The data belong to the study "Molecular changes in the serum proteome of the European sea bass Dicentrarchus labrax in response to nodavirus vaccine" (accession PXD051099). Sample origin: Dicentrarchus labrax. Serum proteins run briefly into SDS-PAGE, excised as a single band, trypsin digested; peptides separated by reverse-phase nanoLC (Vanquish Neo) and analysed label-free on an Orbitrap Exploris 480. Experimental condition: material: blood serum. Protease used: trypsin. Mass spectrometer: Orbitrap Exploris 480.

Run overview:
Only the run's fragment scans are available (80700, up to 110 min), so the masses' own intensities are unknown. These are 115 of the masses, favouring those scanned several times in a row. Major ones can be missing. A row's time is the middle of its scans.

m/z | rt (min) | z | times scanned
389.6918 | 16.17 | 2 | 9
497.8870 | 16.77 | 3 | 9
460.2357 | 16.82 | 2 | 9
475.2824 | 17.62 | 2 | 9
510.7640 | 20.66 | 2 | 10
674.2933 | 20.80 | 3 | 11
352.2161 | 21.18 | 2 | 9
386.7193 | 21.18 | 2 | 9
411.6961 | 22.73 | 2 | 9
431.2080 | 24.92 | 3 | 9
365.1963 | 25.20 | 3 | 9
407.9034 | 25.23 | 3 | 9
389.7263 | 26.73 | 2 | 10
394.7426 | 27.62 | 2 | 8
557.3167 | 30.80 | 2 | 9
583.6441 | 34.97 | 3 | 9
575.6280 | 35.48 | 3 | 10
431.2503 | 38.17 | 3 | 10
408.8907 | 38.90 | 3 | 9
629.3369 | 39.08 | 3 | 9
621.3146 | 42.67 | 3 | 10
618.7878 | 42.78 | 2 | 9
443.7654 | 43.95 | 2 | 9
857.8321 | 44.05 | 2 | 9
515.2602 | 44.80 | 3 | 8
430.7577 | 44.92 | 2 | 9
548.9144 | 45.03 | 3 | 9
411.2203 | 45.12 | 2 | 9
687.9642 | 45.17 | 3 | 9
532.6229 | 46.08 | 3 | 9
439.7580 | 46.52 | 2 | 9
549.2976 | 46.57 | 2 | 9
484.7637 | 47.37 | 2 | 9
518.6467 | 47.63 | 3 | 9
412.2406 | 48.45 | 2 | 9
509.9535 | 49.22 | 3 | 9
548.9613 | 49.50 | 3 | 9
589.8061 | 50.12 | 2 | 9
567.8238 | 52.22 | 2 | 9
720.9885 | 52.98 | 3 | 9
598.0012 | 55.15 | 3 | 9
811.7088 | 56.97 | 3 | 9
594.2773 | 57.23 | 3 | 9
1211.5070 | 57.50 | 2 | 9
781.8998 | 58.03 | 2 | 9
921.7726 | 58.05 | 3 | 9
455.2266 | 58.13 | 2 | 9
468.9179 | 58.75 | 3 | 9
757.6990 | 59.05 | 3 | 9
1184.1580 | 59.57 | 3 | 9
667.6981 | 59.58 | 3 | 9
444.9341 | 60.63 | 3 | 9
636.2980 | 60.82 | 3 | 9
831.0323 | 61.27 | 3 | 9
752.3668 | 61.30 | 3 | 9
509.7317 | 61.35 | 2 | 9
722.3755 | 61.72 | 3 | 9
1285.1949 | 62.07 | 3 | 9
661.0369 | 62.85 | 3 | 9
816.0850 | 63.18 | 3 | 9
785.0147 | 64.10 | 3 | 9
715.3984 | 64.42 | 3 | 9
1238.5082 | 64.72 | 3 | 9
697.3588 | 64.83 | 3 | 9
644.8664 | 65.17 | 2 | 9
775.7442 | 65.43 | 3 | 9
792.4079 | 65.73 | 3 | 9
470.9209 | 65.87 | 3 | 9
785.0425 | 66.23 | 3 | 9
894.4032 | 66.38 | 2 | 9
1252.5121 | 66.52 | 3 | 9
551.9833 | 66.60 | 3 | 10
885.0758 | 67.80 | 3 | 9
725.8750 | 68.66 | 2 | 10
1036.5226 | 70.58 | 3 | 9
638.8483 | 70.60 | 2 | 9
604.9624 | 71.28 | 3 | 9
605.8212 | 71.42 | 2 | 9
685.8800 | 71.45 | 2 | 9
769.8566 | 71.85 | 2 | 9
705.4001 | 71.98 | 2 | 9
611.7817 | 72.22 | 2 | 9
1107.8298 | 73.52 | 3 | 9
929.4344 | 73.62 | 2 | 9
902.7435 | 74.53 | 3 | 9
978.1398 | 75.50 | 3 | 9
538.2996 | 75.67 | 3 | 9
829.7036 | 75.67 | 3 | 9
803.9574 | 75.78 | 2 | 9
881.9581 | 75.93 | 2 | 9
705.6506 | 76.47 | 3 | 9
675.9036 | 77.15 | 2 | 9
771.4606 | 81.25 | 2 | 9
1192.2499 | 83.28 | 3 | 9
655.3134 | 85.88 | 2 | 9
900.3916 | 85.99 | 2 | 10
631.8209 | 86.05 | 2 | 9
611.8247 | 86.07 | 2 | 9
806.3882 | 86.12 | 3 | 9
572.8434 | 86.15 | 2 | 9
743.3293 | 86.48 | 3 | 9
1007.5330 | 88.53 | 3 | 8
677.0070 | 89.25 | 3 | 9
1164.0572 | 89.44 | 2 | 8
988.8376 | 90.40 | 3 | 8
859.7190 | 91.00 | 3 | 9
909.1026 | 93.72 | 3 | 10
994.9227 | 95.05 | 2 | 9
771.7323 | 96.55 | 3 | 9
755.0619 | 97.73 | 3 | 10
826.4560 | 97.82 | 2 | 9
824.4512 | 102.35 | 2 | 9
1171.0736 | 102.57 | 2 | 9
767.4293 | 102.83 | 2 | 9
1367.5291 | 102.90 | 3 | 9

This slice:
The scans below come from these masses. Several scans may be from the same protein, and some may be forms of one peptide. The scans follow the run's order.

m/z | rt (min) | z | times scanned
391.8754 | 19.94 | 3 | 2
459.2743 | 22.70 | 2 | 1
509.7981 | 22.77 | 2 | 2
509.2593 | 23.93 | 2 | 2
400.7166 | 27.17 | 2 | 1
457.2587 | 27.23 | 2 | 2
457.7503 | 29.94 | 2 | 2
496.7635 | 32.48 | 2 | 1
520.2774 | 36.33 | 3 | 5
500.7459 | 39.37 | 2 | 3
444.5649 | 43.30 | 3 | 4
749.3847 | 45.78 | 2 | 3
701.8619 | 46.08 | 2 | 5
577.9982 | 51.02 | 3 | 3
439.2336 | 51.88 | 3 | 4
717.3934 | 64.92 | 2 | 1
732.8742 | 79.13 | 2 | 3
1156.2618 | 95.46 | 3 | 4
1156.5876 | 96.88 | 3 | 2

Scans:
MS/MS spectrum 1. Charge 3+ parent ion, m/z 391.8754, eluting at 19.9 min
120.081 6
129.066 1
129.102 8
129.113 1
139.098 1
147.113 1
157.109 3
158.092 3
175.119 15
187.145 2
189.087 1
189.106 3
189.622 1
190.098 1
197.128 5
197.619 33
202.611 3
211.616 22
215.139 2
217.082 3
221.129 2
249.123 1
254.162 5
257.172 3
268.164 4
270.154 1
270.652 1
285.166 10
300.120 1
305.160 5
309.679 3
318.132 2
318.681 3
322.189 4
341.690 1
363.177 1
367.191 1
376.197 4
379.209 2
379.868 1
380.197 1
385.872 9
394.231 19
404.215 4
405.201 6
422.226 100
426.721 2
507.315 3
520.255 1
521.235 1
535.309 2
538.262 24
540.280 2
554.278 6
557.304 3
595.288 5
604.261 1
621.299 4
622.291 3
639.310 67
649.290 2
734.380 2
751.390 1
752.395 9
Top candidate: RQHITDTFR (confidence 99%)
Assigned peaks:
175.119 → y1
322.189 → y2
538.262 → y4
639.310 → y5
752.395 → y6
285.166 → b2
422.226 → b3
211.616 → b3^2
535.309 → b4
318.681 → b5^2
751.390 → b6
376.197 → b6^2
426.721 → b7^2
157.109 → y1-H2O
158.092 → y1-NH3
305.160 → y2-NH3
520.255 → y4-H2O
521.235 → y4-NH3
621.299 → y5-H2O
622.291 → y5-NH3
734.380 → y6-H2O
404.215 → b3-H2O
405.201 → b3-NH3
202.611 → b3-H2O^2
309.679 → b5-H2O^2
367.191 → b6-H2O^2
129.113 → a1
257.172 → a2
394.231 → a3
507.315 → a4
385.872 → precursor-H2O^3
187.145 → int(IT-CO)
189.087 → int(TD-CO)
197.128 → int(IT-H2O)
215.139 → int(IT)
217.082 → int(TD)
221.129 → int(TF-CO)
249.123 → int(TF)
300.120 → int(TDT-H2O)
318.132 → int(TDT)
379.209 → int(QHI)
120.081 → immonium F

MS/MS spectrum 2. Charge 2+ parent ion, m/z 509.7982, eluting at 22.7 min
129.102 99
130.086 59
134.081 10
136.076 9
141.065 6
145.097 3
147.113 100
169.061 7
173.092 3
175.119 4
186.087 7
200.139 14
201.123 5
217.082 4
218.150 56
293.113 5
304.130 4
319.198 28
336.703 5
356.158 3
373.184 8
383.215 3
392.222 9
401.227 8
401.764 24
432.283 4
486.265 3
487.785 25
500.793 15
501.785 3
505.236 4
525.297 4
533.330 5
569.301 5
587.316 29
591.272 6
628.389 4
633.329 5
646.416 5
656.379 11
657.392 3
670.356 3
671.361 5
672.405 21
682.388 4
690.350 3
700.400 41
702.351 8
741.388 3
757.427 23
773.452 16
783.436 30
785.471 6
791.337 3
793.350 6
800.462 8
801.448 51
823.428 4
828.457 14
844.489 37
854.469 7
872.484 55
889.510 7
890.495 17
Top candidate: TDRLTITAK (confidence 99%)
Assigned peaks:
147.113 → y1
218.150 → y2
319.198 → y3
432.283 → y4
533.330 → y5
646.416 → y6
401.764 → y7^2
217.082 → b2
373.184 → b3
486.265 → b4
587.316 → b5
700.400 → b6
801.448 → b7
401.227 → b7^2
872.484 → b8
129.102 → y1-H2O
130.086 → y1-NH3
200.139 → y2-H2O
201.123 → y2-NH3
356.158 → b3-NH3
569.301 → b5-H2O
682.388 → b6-H2O
783.436 → b7-H2O
392.222 → b7-H2O^2
854.469 → b8-H2O
672.405 → a6
773.452 → a7
844.489 → a8
500.793 → precursor-H2O^2
145.097 → int(TA-CO)
173.092 → int(TA)

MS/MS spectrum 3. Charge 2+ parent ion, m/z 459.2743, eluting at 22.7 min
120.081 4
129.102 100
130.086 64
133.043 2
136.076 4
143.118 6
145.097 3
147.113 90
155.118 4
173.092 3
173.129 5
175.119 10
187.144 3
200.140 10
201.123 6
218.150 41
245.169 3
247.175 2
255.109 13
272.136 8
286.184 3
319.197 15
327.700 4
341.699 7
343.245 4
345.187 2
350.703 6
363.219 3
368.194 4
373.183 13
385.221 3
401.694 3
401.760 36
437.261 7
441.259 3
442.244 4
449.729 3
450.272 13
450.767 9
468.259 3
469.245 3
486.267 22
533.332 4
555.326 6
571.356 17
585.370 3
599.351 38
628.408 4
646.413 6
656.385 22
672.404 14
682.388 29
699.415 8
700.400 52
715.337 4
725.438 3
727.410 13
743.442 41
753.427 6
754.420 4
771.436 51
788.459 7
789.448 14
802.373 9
Compared with scan 2, this peptide measures about 101.05 Da lighter. Recurring here: that scan's y1, y2, y3, y5, y6 and y7^2. Moved by the same mass: that scan's b3 to 272.136 (b2 here), b4 to 385.221 (b3 here), b5 to 486.267 (b4 here), b6 to 599.351 (b5 here), b7 to 700.400 (b6 here).
Top candidate: DRLTITAK (confidence 99%)
Assigned peaks:
147.113 → y1
218.150 → y2
319.197 → y3
533.332 → y5
646.413 → y6
401.760 → y7^2
272.136 → b2
385.221 → b3
486.267 → b4
599.351 → b5
700.400 → b6
350.703 → b6^2
771.436 → b7
129.102 → y1-H2O
130.086 → y1-NH3
200.140 → y2-H2O
201.123 → y2-NH3
628.408 → y6-H2O
255.109 → b2-NH3
368.194 → b3-NH3
468.259 → b4-H2O
469.245 → b4-NH3
682.388 → b6-H2O
341.699 → b6-H2O^2
753.427 → b7-H2O
571.356 → a5
672.404 → a6
743.442 → a7
450.272 → precursor-H2O^2
145.097 → int(TA-CO)
173.092 → int(TA)

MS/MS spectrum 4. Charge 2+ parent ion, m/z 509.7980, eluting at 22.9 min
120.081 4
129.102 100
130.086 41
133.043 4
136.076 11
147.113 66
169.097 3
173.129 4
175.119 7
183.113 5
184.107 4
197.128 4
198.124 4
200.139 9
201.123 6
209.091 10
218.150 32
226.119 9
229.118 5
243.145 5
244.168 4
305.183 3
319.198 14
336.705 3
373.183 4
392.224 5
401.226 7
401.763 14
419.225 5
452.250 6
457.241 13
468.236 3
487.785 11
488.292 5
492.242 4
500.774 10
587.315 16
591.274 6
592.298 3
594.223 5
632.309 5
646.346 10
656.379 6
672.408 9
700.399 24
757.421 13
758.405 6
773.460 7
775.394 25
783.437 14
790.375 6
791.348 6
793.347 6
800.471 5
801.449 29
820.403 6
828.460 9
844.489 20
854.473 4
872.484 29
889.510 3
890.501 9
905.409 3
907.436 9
The same precursor as scan 2 and at about the same time. Recurring here: that scan's b6, b7, b7^2, b8, y1, y2, y3 and y7^2.
Top candidate: TDRLTITAK (confidence 99%)
Assigned peaks:
147.113 → y1
218.150 → y2
319.198 → y3
401.763 → y7^2
373.183 → b3
587.315 → b5
700.399 → b6
801.449 → b7
401.226 → b7^2
872.484 → b8
129.102 → y1-H2O
130.086 → y1-NH3
200.139 → y2-H2O
201.123 → y2-NH3
783.437 → b7-H2O
392.224 → b7-H2O^2
854.473 → b8-H2O
672.408 → a6
844.489 → a8

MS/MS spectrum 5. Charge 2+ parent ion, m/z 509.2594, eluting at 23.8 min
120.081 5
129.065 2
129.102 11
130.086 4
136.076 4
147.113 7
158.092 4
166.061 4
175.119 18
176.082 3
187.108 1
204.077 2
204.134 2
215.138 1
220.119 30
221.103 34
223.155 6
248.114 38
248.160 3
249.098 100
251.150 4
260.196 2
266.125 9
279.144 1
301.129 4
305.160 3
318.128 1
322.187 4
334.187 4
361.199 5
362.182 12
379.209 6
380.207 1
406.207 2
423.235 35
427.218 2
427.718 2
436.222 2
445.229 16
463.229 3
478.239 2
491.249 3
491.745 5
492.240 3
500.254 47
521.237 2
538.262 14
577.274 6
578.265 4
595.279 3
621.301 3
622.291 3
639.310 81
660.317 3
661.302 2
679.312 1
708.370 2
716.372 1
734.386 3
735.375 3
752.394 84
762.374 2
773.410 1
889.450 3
Against scan 1, the neutral mass is about 156.10 Da lighter. Shared peaks include that scan's y1, y2, y4, y5 and y6. Shifted by that mass: that scan's b3 to 266.125 (b2 here), b4 to 379.209 (b3 here), b6 to 595.279 (b5 here).
Top candidate: QHITDTFR (confidence 99%)
Assigned peaks:
175.119 → y1
322.187 → y2
423.235 → y3
538.262 → y4
639.310 → y5
752.394 → y6
889.450 → y7
445.229 → y7^2
266.125 → b2
379.209 → b3
595.279 → b5
158.092 → y1-NH3
305.160 → y2-NH3
406.207 → y3-NH3
521.237 → y4-NH3
621.301 → y5-H2O
734.386 → y6-H2O
436.222 → y7-H2O^2
248.114 → b2-H2O
249.098 → b2-NH3
361.199 → b3-H2O
362.182 → b3-NH3
463.229 → b4-NH3
577.274 → b5-H2O
500.254 → precursor-H2O^2
215.138 → int(IT)
223.155 → int(HI-CO)
251.150 → int(HI)
318.128 → int(TDT)
120.081 → immonium F

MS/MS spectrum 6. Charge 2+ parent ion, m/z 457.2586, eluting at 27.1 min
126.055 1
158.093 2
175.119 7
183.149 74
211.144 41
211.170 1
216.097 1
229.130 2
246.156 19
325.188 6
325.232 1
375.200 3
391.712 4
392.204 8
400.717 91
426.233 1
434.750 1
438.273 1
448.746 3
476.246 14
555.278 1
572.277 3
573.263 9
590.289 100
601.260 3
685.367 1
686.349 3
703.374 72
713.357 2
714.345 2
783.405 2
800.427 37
Top candidate: LPINTEAR (confidence 99%)
Assigned peaks:
175.119 → y1
246.156 → y2
375.200 → y3
476.246 → y4
590.289 → y5
703.374 → y6
800.427 → y7
400.717 → y7^2
211.144 → b2
438.273 → b4
158.093 → y1-NH3
229.130 → y2-NH3
572.277 → y5-H2O
573.263 → y5-NH3
685.367 → y6-H2O
686.349 → y6-NH3
783.405 → y7-NH3
391.712 → y7-H2O^2
392.204 → y7-NH3^2
183.149 → a2
448.746 → precursor-NH3^2
216.097 → int(NT)
325.188 → int(PIN)
426.233 → int(PINT)
555.278 → int(PINTE)

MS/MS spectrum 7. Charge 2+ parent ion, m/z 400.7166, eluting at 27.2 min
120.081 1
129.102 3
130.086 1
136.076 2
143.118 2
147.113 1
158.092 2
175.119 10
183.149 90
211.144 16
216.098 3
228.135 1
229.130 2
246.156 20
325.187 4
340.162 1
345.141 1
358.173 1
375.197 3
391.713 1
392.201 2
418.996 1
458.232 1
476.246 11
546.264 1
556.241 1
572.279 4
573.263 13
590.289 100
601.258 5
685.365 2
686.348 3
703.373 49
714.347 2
Relative to scan 6, this peptide measures about 113.08 Da lighter. Recurring here: scan 6's y1, y2, y3, y4, y5 and y6. Moved by the same mass: scan 6's b4 to 325.187 (b3 here).
Top candidate: PINTEAR (confidence 99%)
Assigned peaks:
175.119 → y1
246.156 → y2
375.197 → y3
476.246 → y4
590.289 → y5
703.373 → y6
211.144 → b2
325.187 → b3
158.092 → y1-NH3
229.130 → y2-NH3
358.173 → y3-NH3
458.232 → y4-H2O
572.279 → y5-H2O
573.263 → y5-NH3
685.365 → y6-H2O
686.348 → y6-NH3
183.149 → a2
391.713 → precursor-H2O^2
392.201 → precursor-NH3^2
216.098 → int(NT)
228.135 → int(IN)
345.141 → int(NTE)

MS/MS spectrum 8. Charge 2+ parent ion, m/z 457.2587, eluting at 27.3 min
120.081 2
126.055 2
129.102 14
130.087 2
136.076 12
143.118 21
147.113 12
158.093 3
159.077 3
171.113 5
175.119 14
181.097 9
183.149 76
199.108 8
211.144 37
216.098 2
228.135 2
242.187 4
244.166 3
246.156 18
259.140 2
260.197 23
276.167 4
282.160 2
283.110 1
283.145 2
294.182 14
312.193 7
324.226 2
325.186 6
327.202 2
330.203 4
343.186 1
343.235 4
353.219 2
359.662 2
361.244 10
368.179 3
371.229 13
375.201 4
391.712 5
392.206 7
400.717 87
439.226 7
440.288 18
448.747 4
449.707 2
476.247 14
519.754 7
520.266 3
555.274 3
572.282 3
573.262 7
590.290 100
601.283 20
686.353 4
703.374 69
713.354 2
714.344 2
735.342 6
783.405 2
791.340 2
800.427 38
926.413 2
Same precursor as scan 6 and at about the same time. The peaks in common include scan 6's y1, y2, y3, y4, y5, y6, y7 and y7^2.
Top candidate: LPINTEAR (confidence 99%)
Assigned peaks:
175.119 → y1
246.156 → y2
375.201 → y3
476.247 → y4
590.290 → y5
703.374 → y6
800.427 → y7
400.717 → y7^2
211.144 → b2
324.226 → b3
158.093 → y1-NH3
572.282 → y5-H2O
573.262 → y5-NH3
686.353 → y6-NH3
343.186 → y6-H2O^2
783.405 → y7-NH3
391.712 → y7-H2O^2
392.206 → y7-NH3^2
183.149 → a2
448.747 → precursor-NH3^2
216.098 → int(NT)
228.135 → int(IN)
325.186 → int(PIN)
555.274 → int(PINTE)

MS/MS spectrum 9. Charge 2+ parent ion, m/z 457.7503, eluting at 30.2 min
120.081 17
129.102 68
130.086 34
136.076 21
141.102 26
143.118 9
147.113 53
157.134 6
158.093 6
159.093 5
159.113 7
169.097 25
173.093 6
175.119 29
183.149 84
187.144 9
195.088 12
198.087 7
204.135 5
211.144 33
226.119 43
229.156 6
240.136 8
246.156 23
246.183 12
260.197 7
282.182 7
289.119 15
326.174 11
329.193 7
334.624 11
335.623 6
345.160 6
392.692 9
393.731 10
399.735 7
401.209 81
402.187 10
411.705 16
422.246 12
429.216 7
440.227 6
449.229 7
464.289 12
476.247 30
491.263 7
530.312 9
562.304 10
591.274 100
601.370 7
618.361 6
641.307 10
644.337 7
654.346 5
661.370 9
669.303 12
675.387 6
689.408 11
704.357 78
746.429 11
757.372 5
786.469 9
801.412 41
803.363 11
Relative to scan 8, this peptide measures about 0.98 Da heavier. Recurring here: scan 8's b2, y1, y2 and y4. Shifted by that mass, divided by the ion's charge: that scan's y5 to 591.274, y6 to 704.357, y7 to 801.412, y7^2 to 401.209.
Top candidate: LPIN[Deamidated]TEAR (confidence 99%)
Assigned peaks:
175.119 → y1
246.156 → y2
476.247 → y4
591.274 → y5
704.357 → y6
801.412 → y7
401.209 → y7^2
211.144 → b2
158.093 → y1-NH3
392.692 → y7-NH3^2
183.149 → a2
326.174 → int(PIN[Deamidated])

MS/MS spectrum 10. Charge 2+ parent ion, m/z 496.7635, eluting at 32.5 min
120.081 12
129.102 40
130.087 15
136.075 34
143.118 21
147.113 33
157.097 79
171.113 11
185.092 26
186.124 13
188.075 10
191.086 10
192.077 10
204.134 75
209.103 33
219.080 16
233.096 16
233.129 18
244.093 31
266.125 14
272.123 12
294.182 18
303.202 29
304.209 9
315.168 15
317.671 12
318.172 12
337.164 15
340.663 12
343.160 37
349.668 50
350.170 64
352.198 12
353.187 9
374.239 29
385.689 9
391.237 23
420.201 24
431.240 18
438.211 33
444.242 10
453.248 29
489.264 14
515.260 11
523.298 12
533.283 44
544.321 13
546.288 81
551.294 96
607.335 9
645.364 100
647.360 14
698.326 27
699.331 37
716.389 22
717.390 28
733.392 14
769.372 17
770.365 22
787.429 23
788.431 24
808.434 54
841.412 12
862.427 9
Top candidate: SPYTIHFK (confidence 99%)
Assigned peaks:
147.113 → y1
294.182 → y2
431.240 → y3
544.321 → y4
808.434 → y6
453.248 → y7^2
185.092 → b2
129.102 → y1-H2O
130.087 → y1-NH3
444.242 → y7-H2O^2
157.097 → a2
352.198 → int(TIH)
515.260 → int(YTIH)
120.081 → immonium F
136.075 → immonium Y

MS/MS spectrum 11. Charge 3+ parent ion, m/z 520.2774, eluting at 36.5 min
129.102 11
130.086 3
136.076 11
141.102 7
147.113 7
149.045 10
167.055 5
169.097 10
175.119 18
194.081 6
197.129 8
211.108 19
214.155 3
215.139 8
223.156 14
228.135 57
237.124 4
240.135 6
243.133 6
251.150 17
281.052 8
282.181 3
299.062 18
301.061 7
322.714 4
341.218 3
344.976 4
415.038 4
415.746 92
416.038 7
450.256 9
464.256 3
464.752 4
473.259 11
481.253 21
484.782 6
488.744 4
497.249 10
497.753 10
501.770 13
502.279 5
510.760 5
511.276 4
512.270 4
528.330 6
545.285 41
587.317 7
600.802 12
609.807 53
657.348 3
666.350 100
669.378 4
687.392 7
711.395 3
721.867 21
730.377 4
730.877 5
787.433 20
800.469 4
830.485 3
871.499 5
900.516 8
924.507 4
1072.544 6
Top candidate: VQIESGN[Deamidated]GEVTLRR (confidence 99%)
Assigned peaks:
175.119 → y1
322.714 → y5^2
830.485 → y7
415.746 → y7^2
473.259 → y8^2
501.770 → y9^2
545.285 → y10^2
609.807 → y11^2
666.350 → y12^2
730.377 → y13^2
228.135 → b2
341.218 → b3
528.330 → y4-NH3
464.256 → y8-H2O^2
1072.544 → y10-NH3
600.802 → y11-H2O^2
657.348 → y12-H2O^2
721.867 → y13-NH3^2
211.108 → b2-NH3
197.129 → int(TL-H2O)
215.139 → int(TL)
243.133 → int(IE)
730.877 → y13^2 isotope

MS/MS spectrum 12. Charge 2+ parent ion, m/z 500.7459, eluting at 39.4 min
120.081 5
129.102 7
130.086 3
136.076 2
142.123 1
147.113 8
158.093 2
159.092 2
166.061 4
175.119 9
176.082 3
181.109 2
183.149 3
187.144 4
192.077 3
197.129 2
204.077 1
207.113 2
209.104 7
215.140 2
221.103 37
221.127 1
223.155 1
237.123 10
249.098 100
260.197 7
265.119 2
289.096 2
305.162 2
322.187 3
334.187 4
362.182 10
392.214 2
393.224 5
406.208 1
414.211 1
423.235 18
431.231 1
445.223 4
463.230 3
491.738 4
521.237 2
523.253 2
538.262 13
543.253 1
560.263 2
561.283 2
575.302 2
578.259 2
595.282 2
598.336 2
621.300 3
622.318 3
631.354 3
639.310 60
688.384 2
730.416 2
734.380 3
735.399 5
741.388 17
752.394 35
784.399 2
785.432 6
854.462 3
Relative to scan 5, the neutral mass is about 17.03 Da lighter. The peaks in common include that scan's y1, y2, y3, y4, y5 and y6. Moved by the same mass: that scan's b2 to 249.098, b3 to 362.182, b5 to 578.259.
Top candidate: [Gln->pyro-Glu]-QHITDTFR (confidence 99%)
Assigned peaks:
175.119 → y1
322.187 → y2
423.235 → y3
538.262 → y4
639.310 → y5
752.394 → y6
249.098 → b2
362.182 → b3
463.230 → b4
578.259 → b5
158.093 → y1-NH3
305.162 → y2-NH3
406.208 → y3-NH3
521.237 → y4-NH3
621.300 → y5-H2O
734.380 → y6-H2O
221.103 → a2
334.187 → a3
491.738 → precursor-H2O^2
187.144 → int(IT-CO)
197.129 → int(IT-H2O)
215.140 → int(IT)
120.081 → immonium F

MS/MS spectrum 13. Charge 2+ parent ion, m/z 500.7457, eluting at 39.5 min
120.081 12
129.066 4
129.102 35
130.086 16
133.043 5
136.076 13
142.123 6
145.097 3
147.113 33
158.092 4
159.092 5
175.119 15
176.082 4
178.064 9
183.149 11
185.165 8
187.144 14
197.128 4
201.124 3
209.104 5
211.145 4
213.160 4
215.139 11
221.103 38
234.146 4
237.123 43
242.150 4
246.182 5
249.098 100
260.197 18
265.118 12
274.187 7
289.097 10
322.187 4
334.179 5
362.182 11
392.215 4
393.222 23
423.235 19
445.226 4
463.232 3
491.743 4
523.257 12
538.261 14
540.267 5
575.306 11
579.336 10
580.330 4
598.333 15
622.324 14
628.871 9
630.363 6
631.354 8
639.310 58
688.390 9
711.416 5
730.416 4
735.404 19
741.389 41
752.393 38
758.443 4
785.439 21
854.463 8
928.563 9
The same precursor as scan 12 and at about the same time. Recurring here: scan 12's b3, b4, y1, y2, y3, y4, y5 and y6.
Top candidate: [Gln->pyro-Glu]-QHITDTFR (confidence 99%)
Assigned peaks:
175.119 → y1
322.187 → y2
423.235 → y3
538.261 → y4
639.310 → y5
752.393 → y6
445.226 → y7^2
249.098 → b2
362.182 → b3
463.232 → b4
158.092 → y1-NH3
221.103 → a2
491.743 → precursor-H2O^2
120.081 → immonium F
Likely interfering peptide: TYLVMGTSK (2+), giving y1 147.113, y2 234.146, b2 265.118, y4 392.215, y5 523.257, y6 622.324, y7 735.404

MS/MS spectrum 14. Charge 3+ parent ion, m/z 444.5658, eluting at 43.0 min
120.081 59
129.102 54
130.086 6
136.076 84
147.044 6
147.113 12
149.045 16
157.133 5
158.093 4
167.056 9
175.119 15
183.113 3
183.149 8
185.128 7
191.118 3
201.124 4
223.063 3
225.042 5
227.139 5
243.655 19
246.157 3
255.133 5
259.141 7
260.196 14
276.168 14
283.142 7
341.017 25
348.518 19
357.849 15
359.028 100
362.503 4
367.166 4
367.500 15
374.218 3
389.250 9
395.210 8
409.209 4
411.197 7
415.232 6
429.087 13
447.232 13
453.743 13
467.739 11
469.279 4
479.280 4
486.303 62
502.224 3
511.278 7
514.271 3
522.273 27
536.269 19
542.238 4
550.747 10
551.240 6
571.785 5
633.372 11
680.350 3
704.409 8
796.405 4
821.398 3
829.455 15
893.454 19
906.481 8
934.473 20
Top candidate: YFKPGM[Oxidation]AFNLK (confidence 99%)
Assigned peaks:
147.113 → y1
260.196 → y2
796.405 → y7
893.454 → y8
447.232 → y8^2
511.278 → y9^2
129.102 → y1-H2O
130.086 → y1-NH3
829.455 → y8-CH4SO
415.232 → y8-CH4SO^2
479.280 → y9-CH4SO^2
283.142 → a2
120.081 → immonium F
136.076 → immonium Y

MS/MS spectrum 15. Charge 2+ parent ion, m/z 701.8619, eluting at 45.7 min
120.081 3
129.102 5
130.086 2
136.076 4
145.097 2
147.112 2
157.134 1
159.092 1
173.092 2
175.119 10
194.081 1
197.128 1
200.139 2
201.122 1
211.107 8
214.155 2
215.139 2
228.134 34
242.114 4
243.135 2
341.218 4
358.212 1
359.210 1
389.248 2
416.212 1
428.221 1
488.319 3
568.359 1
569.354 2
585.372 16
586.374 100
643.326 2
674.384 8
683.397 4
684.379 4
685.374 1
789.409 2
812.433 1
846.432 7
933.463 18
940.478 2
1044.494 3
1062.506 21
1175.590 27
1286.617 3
Relative to scan 11, this peptide measures about 156.10 Da lighter. The peaks in common include scan 11's b2, b3 and y1. Moved by the same mass: scan 11's y7 to 674.384 (y6 here).
Top candidate: VQIESGN[Deamidated]GEVTLR (confidence 99%)
Assigned peaks:
175.119 → y1
389.248 → y3
488.319 → y4
674.384 → y6
789.409 → y7
846.432 → y8
933.463 → y9
1062.506 → y10
1175.590 → y11
228.134 → b2
341.218 → b3
1044.494 → y10-H2O
1286.617 → y12-NH3
643.326 → y12-H2O^2
211.107 → b2-NH3
200.139 → a2
197.128 → int(TL-H2O)
201.122 → int(VT)
215.139 → int(TL)
243.135 → int(IE)

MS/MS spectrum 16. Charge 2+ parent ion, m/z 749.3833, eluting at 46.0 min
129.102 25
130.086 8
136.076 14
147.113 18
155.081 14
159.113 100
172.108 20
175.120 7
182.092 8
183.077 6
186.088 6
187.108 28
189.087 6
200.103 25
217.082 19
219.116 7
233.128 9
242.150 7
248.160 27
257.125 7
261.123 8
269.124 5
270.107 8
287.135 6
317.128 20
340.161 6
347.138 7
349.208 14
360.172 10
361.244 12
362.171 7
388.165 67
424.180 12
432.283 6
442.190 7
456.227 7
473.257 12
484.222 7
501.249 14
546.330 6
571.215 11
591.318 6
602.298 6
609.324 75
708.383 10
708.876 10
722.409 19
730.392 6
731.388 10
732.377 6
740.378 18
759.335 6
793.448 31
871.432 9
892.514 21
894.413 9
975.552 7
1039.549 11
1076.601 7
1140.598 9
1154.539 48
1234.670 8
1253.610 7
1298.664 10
Top candidate: QASATM[Oxidation]VALPYTTK (confidence 99%)
Assigned peaks:
147.113 → y1
248.160 → y2
349.208 → y3
609.324 → y5
722.409 → y6
793.448 → y7
892.514 → y8
1039.549 → y9
1140.598 → y10
1298.664 → y12
200.103 → b2
287.135 → b3
129.102 → y1-H2O
130.086 → y1-NH3
591.318 → y5-H2O
975.552 → y9-CH4SO
1076.601 → y10-CH4SO
1234.670 → y12-CH4SO
182.092 → b2-H2O
183.077 → b2-NH3
269.124 → b3-H2O
270.107 → b3-NH3
340.161 → b4-H2O
442.190 → b5-NH3
759.335 → b8-NH3
871.432 → b9-H2O
172.108 → a2
740.378 → precursor-H2O^2
233.128 → int(PY-CO)
261.123 → int(PY)
362.171 → int(PYT)
136.076 → immonium Y

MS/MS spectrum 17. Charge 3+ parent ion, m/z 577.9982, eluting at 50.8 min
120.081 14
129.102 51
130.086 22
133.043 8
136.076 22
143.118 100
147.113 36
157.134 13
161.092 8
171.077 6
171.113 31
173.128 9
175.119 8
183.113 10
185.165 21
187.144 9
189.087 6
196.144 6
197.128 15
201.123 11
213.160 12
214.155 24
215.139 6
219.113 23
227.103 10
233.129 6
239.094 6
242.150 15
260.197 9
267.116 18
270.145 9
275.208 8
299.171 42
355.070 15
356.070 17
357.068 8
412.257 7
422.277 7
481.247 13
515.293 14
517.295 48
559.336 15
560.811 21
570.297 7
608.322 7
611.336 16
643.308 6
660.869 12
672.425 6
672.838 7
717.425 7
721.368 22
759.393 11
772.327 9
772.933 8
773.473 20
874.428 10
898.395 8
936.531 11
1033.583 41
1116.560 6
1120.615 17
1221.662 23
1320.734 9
Top candidate: GIQIVTSPYTIHFKK (confidence 99%)
Assigned peaks:
147.113 → y1
275.208 → y2
422.277 → y3
559.336 → y4
672.425 → y5
773.473 → y6
936.531 → y7
1033.583 → y8
517.295 → y8^2
1120.615 → y9
560.811 → y9^2
1221.662 → y10
611.336 → y10^2
1320.734 → y11
660.869 → y11^2
171.113 → b2
299.171 → b3
412.257 → b4
129.102 → y1-H2O
130.086 → y1-NH3
772.933 → y13-NH3^2
143.118 → a2
161.092 → int(TS-CO)
171.077 → int(TS-H2O)
173.128 → int(VT-CO)
183.113 → int(VT-H2O)
185.165 → int(IV-CO)
187.144 → int(TI-CO)
189.087 → int(TS)
197.128 → int(TI-H2O)
201.123 → int(VT)
213.160 → int(IV)
214.155 → int(IQ-CO)
215.139 → int(TI)
242.150 → int(IQ)
120.081 → immonium F
136.076 → immonium Y

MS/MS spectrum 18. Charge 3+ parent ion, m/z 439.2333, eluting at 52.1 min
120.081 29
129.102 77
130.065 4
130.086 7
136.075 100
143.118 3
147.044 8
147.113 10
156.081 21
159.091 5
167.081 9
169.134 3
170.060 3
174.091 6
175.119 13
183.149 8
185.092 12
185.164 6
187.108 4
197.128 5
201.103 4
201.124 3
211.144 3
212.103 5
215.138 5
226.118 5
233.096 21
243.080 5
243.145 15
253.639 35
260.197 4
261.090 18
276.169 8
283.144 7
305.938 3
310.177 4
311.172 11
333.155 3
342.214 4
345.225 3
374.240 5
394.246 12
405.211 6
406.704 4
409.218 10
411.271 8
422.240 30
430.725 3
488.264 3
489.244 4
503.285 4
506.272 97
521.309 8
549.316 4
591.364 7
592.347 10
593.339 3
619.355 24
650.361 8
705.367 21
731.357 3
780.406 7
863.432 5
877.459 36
Against scan 14, this peptide measures about 16.00 Da lighter. Shared peaks include scan 14's y1 and y2. Moved by the same mass, divided by the ion's charge: scan 14's y7 to 780.406, y8 to 877.459, y9^2 to 503.285.
Top candidate: YFKPGMAFNLK (confidence 99%)
Assigned peaks:
147.113 → y1
260.197 → y2
374.240 → y3
521.309 → y4
592.347 → y5
780.406 → y7
877.459 → y8
503.285 → y9^2
129.102 → y1-H2O
130.086 → y1-NH3
430.725 → y8-NH3^2
283.144 → a2
333.155 → int(AFN)
120.081 → immonium F
136.075 → immonium Y

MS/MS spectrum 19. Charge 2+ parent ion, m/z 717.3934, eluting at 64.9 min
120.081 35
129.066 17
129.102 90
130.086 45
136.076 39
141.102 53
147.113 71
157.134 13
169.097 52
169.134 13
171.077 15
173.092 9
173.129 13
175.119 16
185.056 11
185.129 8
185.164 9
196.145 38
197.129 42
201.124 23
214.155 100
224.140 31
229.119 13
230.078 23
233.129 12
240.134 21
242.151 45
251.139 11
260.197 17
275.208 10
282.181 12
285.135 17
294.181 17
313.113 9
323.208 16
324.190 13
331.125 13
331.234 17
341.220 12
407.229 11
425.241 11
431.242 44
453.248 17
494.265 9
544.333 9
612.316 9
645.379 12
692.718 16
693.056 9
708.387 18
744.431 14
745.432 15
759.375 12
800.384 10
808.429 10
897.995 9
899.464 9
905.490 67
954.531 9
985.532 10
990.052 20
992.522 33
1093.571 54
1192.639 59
Relative to scan 10, this peptide measures about 441.26 Da heavier. Recurring here: scan 10's y1, y2, y3 and y7^2.
Top candidate: QIVTSPYTIHFK (confidence 99%)
Assigned peaks:
147.113 → y1
294.181 → y2
431.242 → y3
645.379 → y5
905.490 → y7
453.248 → y7^2
992.522 → y8
1093.571 → y9
1192.639 → y10
242.151 → b2
341.220 → b3
129.102 → y1-H2O
130.086 → y1-NH3
224.140 → b2-H2O
323.208 → b3-H2O
324.190 → b3-NH3
425.241 → b4-NH3
985.532 → b9-H2O
214.155 → a2
708.387 → precursor-H2O^2
173.129 → int(VT-CO)
201.124 → int(VT)
285.135 → int(HF)
612.316 → int(PYTIH)
120.081 → immonium F
136.076 → immonium Y

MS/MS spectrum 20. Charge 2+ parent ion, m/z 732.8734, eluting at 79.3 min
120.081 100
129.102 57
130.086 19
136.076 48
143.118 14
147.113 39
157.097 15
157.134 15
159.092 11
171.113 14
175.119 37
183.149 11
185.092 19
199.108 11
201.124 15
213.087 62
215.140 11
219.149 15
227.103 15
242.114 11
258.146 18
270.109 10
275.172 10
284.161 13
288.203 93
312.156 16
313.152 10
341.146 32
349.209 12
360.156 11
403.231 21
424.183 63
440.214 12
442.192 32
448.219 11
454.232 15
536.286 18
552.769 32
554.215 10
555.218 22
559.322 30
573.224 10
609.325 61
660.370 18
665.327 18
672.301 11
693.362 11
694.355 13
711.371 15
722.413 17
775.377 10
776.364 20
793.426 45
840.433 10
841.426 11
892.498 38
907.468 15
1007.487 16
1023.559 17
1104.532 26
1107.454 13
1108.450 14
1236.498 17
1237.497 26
Against scan 16, the neutral mass is about 33.02 Da lighter. The peaks in common include that scan's y1, y3, y5 and y6.
Top candidate: [Gln->pyro-Glu]-QASATMVALPYTTK (confidence 99%)
Assigned peaks:
147.113 → y1
349.209 → y3
609.325 → y5
722.413 → y6
1023.559 → y9
270.109 → b3
341.146 → b4
442.192 → b5
573.224 → b6
672.301 → b7
129.102 → y1-H2O
130.086 → y1-NH3
424.183 → b5-H2O
555.218 → b6-H2O
242.114 → a3
313.152 → a4
136.076 → immonium Y

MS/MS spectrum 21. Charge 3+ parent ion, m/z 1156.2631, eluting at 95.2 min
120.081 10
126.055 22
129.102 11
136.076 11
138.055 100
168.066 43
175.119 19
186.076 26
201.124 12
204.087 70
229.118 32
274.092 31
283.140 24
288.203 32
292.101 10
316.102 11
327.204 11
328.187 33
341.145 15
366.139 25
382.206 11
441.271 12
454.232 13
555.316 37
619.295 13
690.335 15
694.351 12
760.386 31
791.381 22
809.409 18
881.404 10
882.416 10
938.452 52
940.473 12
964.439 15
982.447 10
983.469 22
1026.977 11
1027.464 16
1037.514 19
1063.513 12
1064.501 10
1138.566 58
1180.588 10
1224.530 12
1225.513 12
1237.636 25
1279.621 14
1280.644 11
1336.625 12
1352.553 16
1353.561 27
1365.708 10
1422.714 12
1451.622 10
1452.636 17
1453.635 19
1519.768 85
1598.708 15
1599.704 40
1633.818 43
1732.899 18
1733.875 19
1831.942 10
Top candidate: VEVLNPDDTPAQGVTVVVNPGQVTVFTAANGMAR (confidence 99%)
Assigned peaks:
175.119 → y1
619.295 → y6
690.335 → y7
791.381 → y8
938.452 → y9
1037.514 → y10
1138.566 → y11
1237.636 → y12
1365.708 → y13
1422.714 → y14
1519.768 → y15
760.386 → y15^2
1633.818 → y16
1732.899 → y17
1831.942 → y18
229.118 → b2
328.187 → b3
441.271 → b4
555.316 → b5
882.416 → b8
983.469 → b9
1279.621 → b12
1336.625 → b13
201.124 → a2
1733.875 → precursor^2
283.140 → int(PGQ)
327.204 → int(VLN)
382.206 → int(PGQV)
120.081 → immonium F

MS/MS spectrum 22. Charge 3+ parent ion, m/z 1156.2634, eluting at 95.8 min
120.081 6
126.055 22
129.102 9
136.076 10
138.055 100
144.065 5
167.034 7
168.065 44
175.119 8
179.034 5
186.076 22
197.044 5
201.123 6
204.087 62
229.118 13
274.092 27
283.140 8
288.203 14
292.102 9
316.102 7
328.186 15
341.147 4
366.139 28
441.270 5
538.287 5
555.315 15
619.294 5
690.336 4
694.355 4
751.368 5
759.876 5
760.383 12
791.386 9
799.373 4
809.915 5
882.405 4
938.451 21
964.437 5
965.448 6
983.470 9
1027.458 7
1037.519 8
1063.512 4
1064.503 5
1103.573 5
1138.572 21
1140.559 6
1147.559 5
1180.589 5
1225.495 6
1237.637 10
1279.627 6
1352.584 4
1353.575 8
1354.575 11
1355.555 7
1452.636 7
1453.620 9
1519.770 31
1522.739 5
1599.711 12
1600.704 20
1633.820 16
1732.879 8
The same precursor as scan 21. Shared peaks include scan 21's y9, y10, y11, y12, y15, y15^2, y16 and y17.
Top candidate: VEVLNPDDTPAQGVTVVVNPGQVTVFTAANGMAR (confidence 99%)
Assigned peaks:
175.119 → y1
619.294 → y6
690.336 → y7
791.386 → y8
938.451 → y9
1037.519 → y10
1138.572 → y11
1237.637 → y12
1519.770 → y15
760.383 → y15^2
1633.820 → y16
1732.879 → y17
229.118 → b2
328.186 → b3
441.270 → b4
555.315 → b5
983.470 → b9
1279.627 → b12
538.287 → b5-NH3
965.448 → b9-H2O
201.123 → a2
283.140 → int(PGQ)
120.081 → immonium F

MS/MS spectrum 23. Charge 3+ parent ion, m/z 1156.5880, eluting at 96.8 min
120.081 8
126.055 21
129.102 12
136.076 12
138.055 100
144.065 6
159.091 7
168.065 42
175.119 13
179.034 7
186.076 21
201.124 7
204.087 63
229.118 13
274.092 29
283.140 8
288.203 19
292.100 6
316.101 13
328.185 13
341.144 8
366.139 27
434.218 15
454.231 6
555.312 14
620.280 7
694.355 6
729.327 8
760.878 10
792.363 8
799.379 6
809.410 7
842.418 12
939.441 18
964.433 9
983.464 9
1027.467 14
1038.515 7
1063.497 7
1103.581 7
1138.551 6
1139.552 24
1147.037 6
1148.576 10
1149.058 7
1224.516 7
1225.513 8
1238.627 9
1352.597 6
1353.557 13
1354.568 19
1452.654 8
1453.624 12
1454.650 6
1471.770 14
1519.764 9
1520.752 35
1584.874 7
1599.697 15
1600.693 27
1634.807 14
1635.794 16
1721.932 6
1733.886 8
Compared with scan 22, this peptide measures about 0.97 Da heavier. Shared peaks include that scan's b2, b3, b5, b9 and y1. Shifted by that mass: scan 22's y6 to 620.280, y8 to 792.363, y9 to 939.441, y10 to 1038.515, y11 to 1139.552.
Top candidate: VEVLNPDDTPAQGVTVVVNPGQVTVFTAAN[Deamidated]GMAR (confidence 90%)
Assigned peaks:
175.119 → y1
434.218 → y4
620.280 → y6
792.363 → y8
939.441 → y9
1038.515 → y10
1139.552 → y11
1238.627 → y12
1520.752 → y15
760.878 → y15^2
1634.807 → y16
1733.886 → y17
229.118 → b2
328.185 → b3
555.312 → b5
983.464 → b9
1063.497 → b10-NH3
201.124 → a2
283.140 → int(PGQ)
120.081 → immonium F

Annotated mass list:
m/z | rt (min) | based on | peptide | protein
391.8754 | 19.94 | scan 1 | RQHITDTFR | Complement component c3-1 (F8R8R0)
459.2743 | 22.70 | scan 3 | DRLTITAK | Complement component c3-1 (F8R8R0)
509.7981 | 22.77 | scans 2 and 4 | TDRLTITAK | Complement component c3-1 (F8R8R0)
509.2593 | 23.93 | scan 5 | QHITDTFR | Complement component c3-1 (F8R8R0)
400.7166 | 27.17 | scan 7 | PINTEAR | Complement component c3-1 (F8R8R0)
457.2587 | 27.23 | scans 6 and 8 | LPINTEAR | Complement component c3-1 (F8R8R0)
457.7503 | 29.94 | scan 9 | LPIN[Deamidated]TEAR | Complement component c3-1 (F8R8R0)
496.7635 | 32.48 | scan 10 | SPYTIHFK | Complement component c3-1 (F8R8R0)
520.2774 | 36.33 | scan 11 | VQIESGN[Deamidated]GEVTLRR | Complement component c3-1 (F8R8R0)
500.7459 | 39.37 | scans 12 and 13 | [Gln->pyro-Glu]-QHITDTFR | Complement component c3-1 (F8R8R0)
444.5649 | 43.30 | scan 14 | YFKPGM[Oxidation]AFNLK | Complement component c3-1 (F8R8R0)
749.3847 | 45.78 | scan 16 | QASATM[Oxidation]VALPYTTK | Complement component c3-1 (F8R8R0)
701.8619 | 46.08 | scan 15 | VQIESGN[Deamidated]GEVTLR | Complement component c3-1 (F8R8R0)
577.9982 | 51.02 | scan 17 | GIQIVTSPYTIHFKK | Complement component c3-1 (F8R8R0)
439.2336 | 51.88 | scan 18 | YFKPGMAFNLK | Complement component c3-1 (F8R8R0)
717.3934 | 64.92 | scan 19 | QIVTSPYTIHFK | Complement component c3-1 (F8R8R0)
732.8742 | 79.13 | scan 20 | [Gln->pyro-Glu]-QASATMVALPYTTK | Complement component c3-1 (F8R8R0)
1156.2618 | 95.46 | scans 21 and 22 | VEVLNPDDTPAQGVTVVVNPGQVTVFTAANGMAR | Complement component c3-1 (F8R8R0)
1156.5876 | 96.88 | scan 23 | VEVLNPDDTPAQGVTVVVNPGQVTVFTAAN[Deamidated]GMAR | Complement component c3-1 (F8R8R0)

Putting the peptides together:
- Scans 1, 2, 3, 4, 5, 6, 7, 8, 9, 10, 11, 12, 13, 14, 15, 16, 17, 18, 19, 20, 21, 22 and 23: 14 peptides of Complement component c3-1 (C3, F8R8R0). These scans cover residues 297-318, 349-363, 367-428 and 439-452 of its 1653 residues.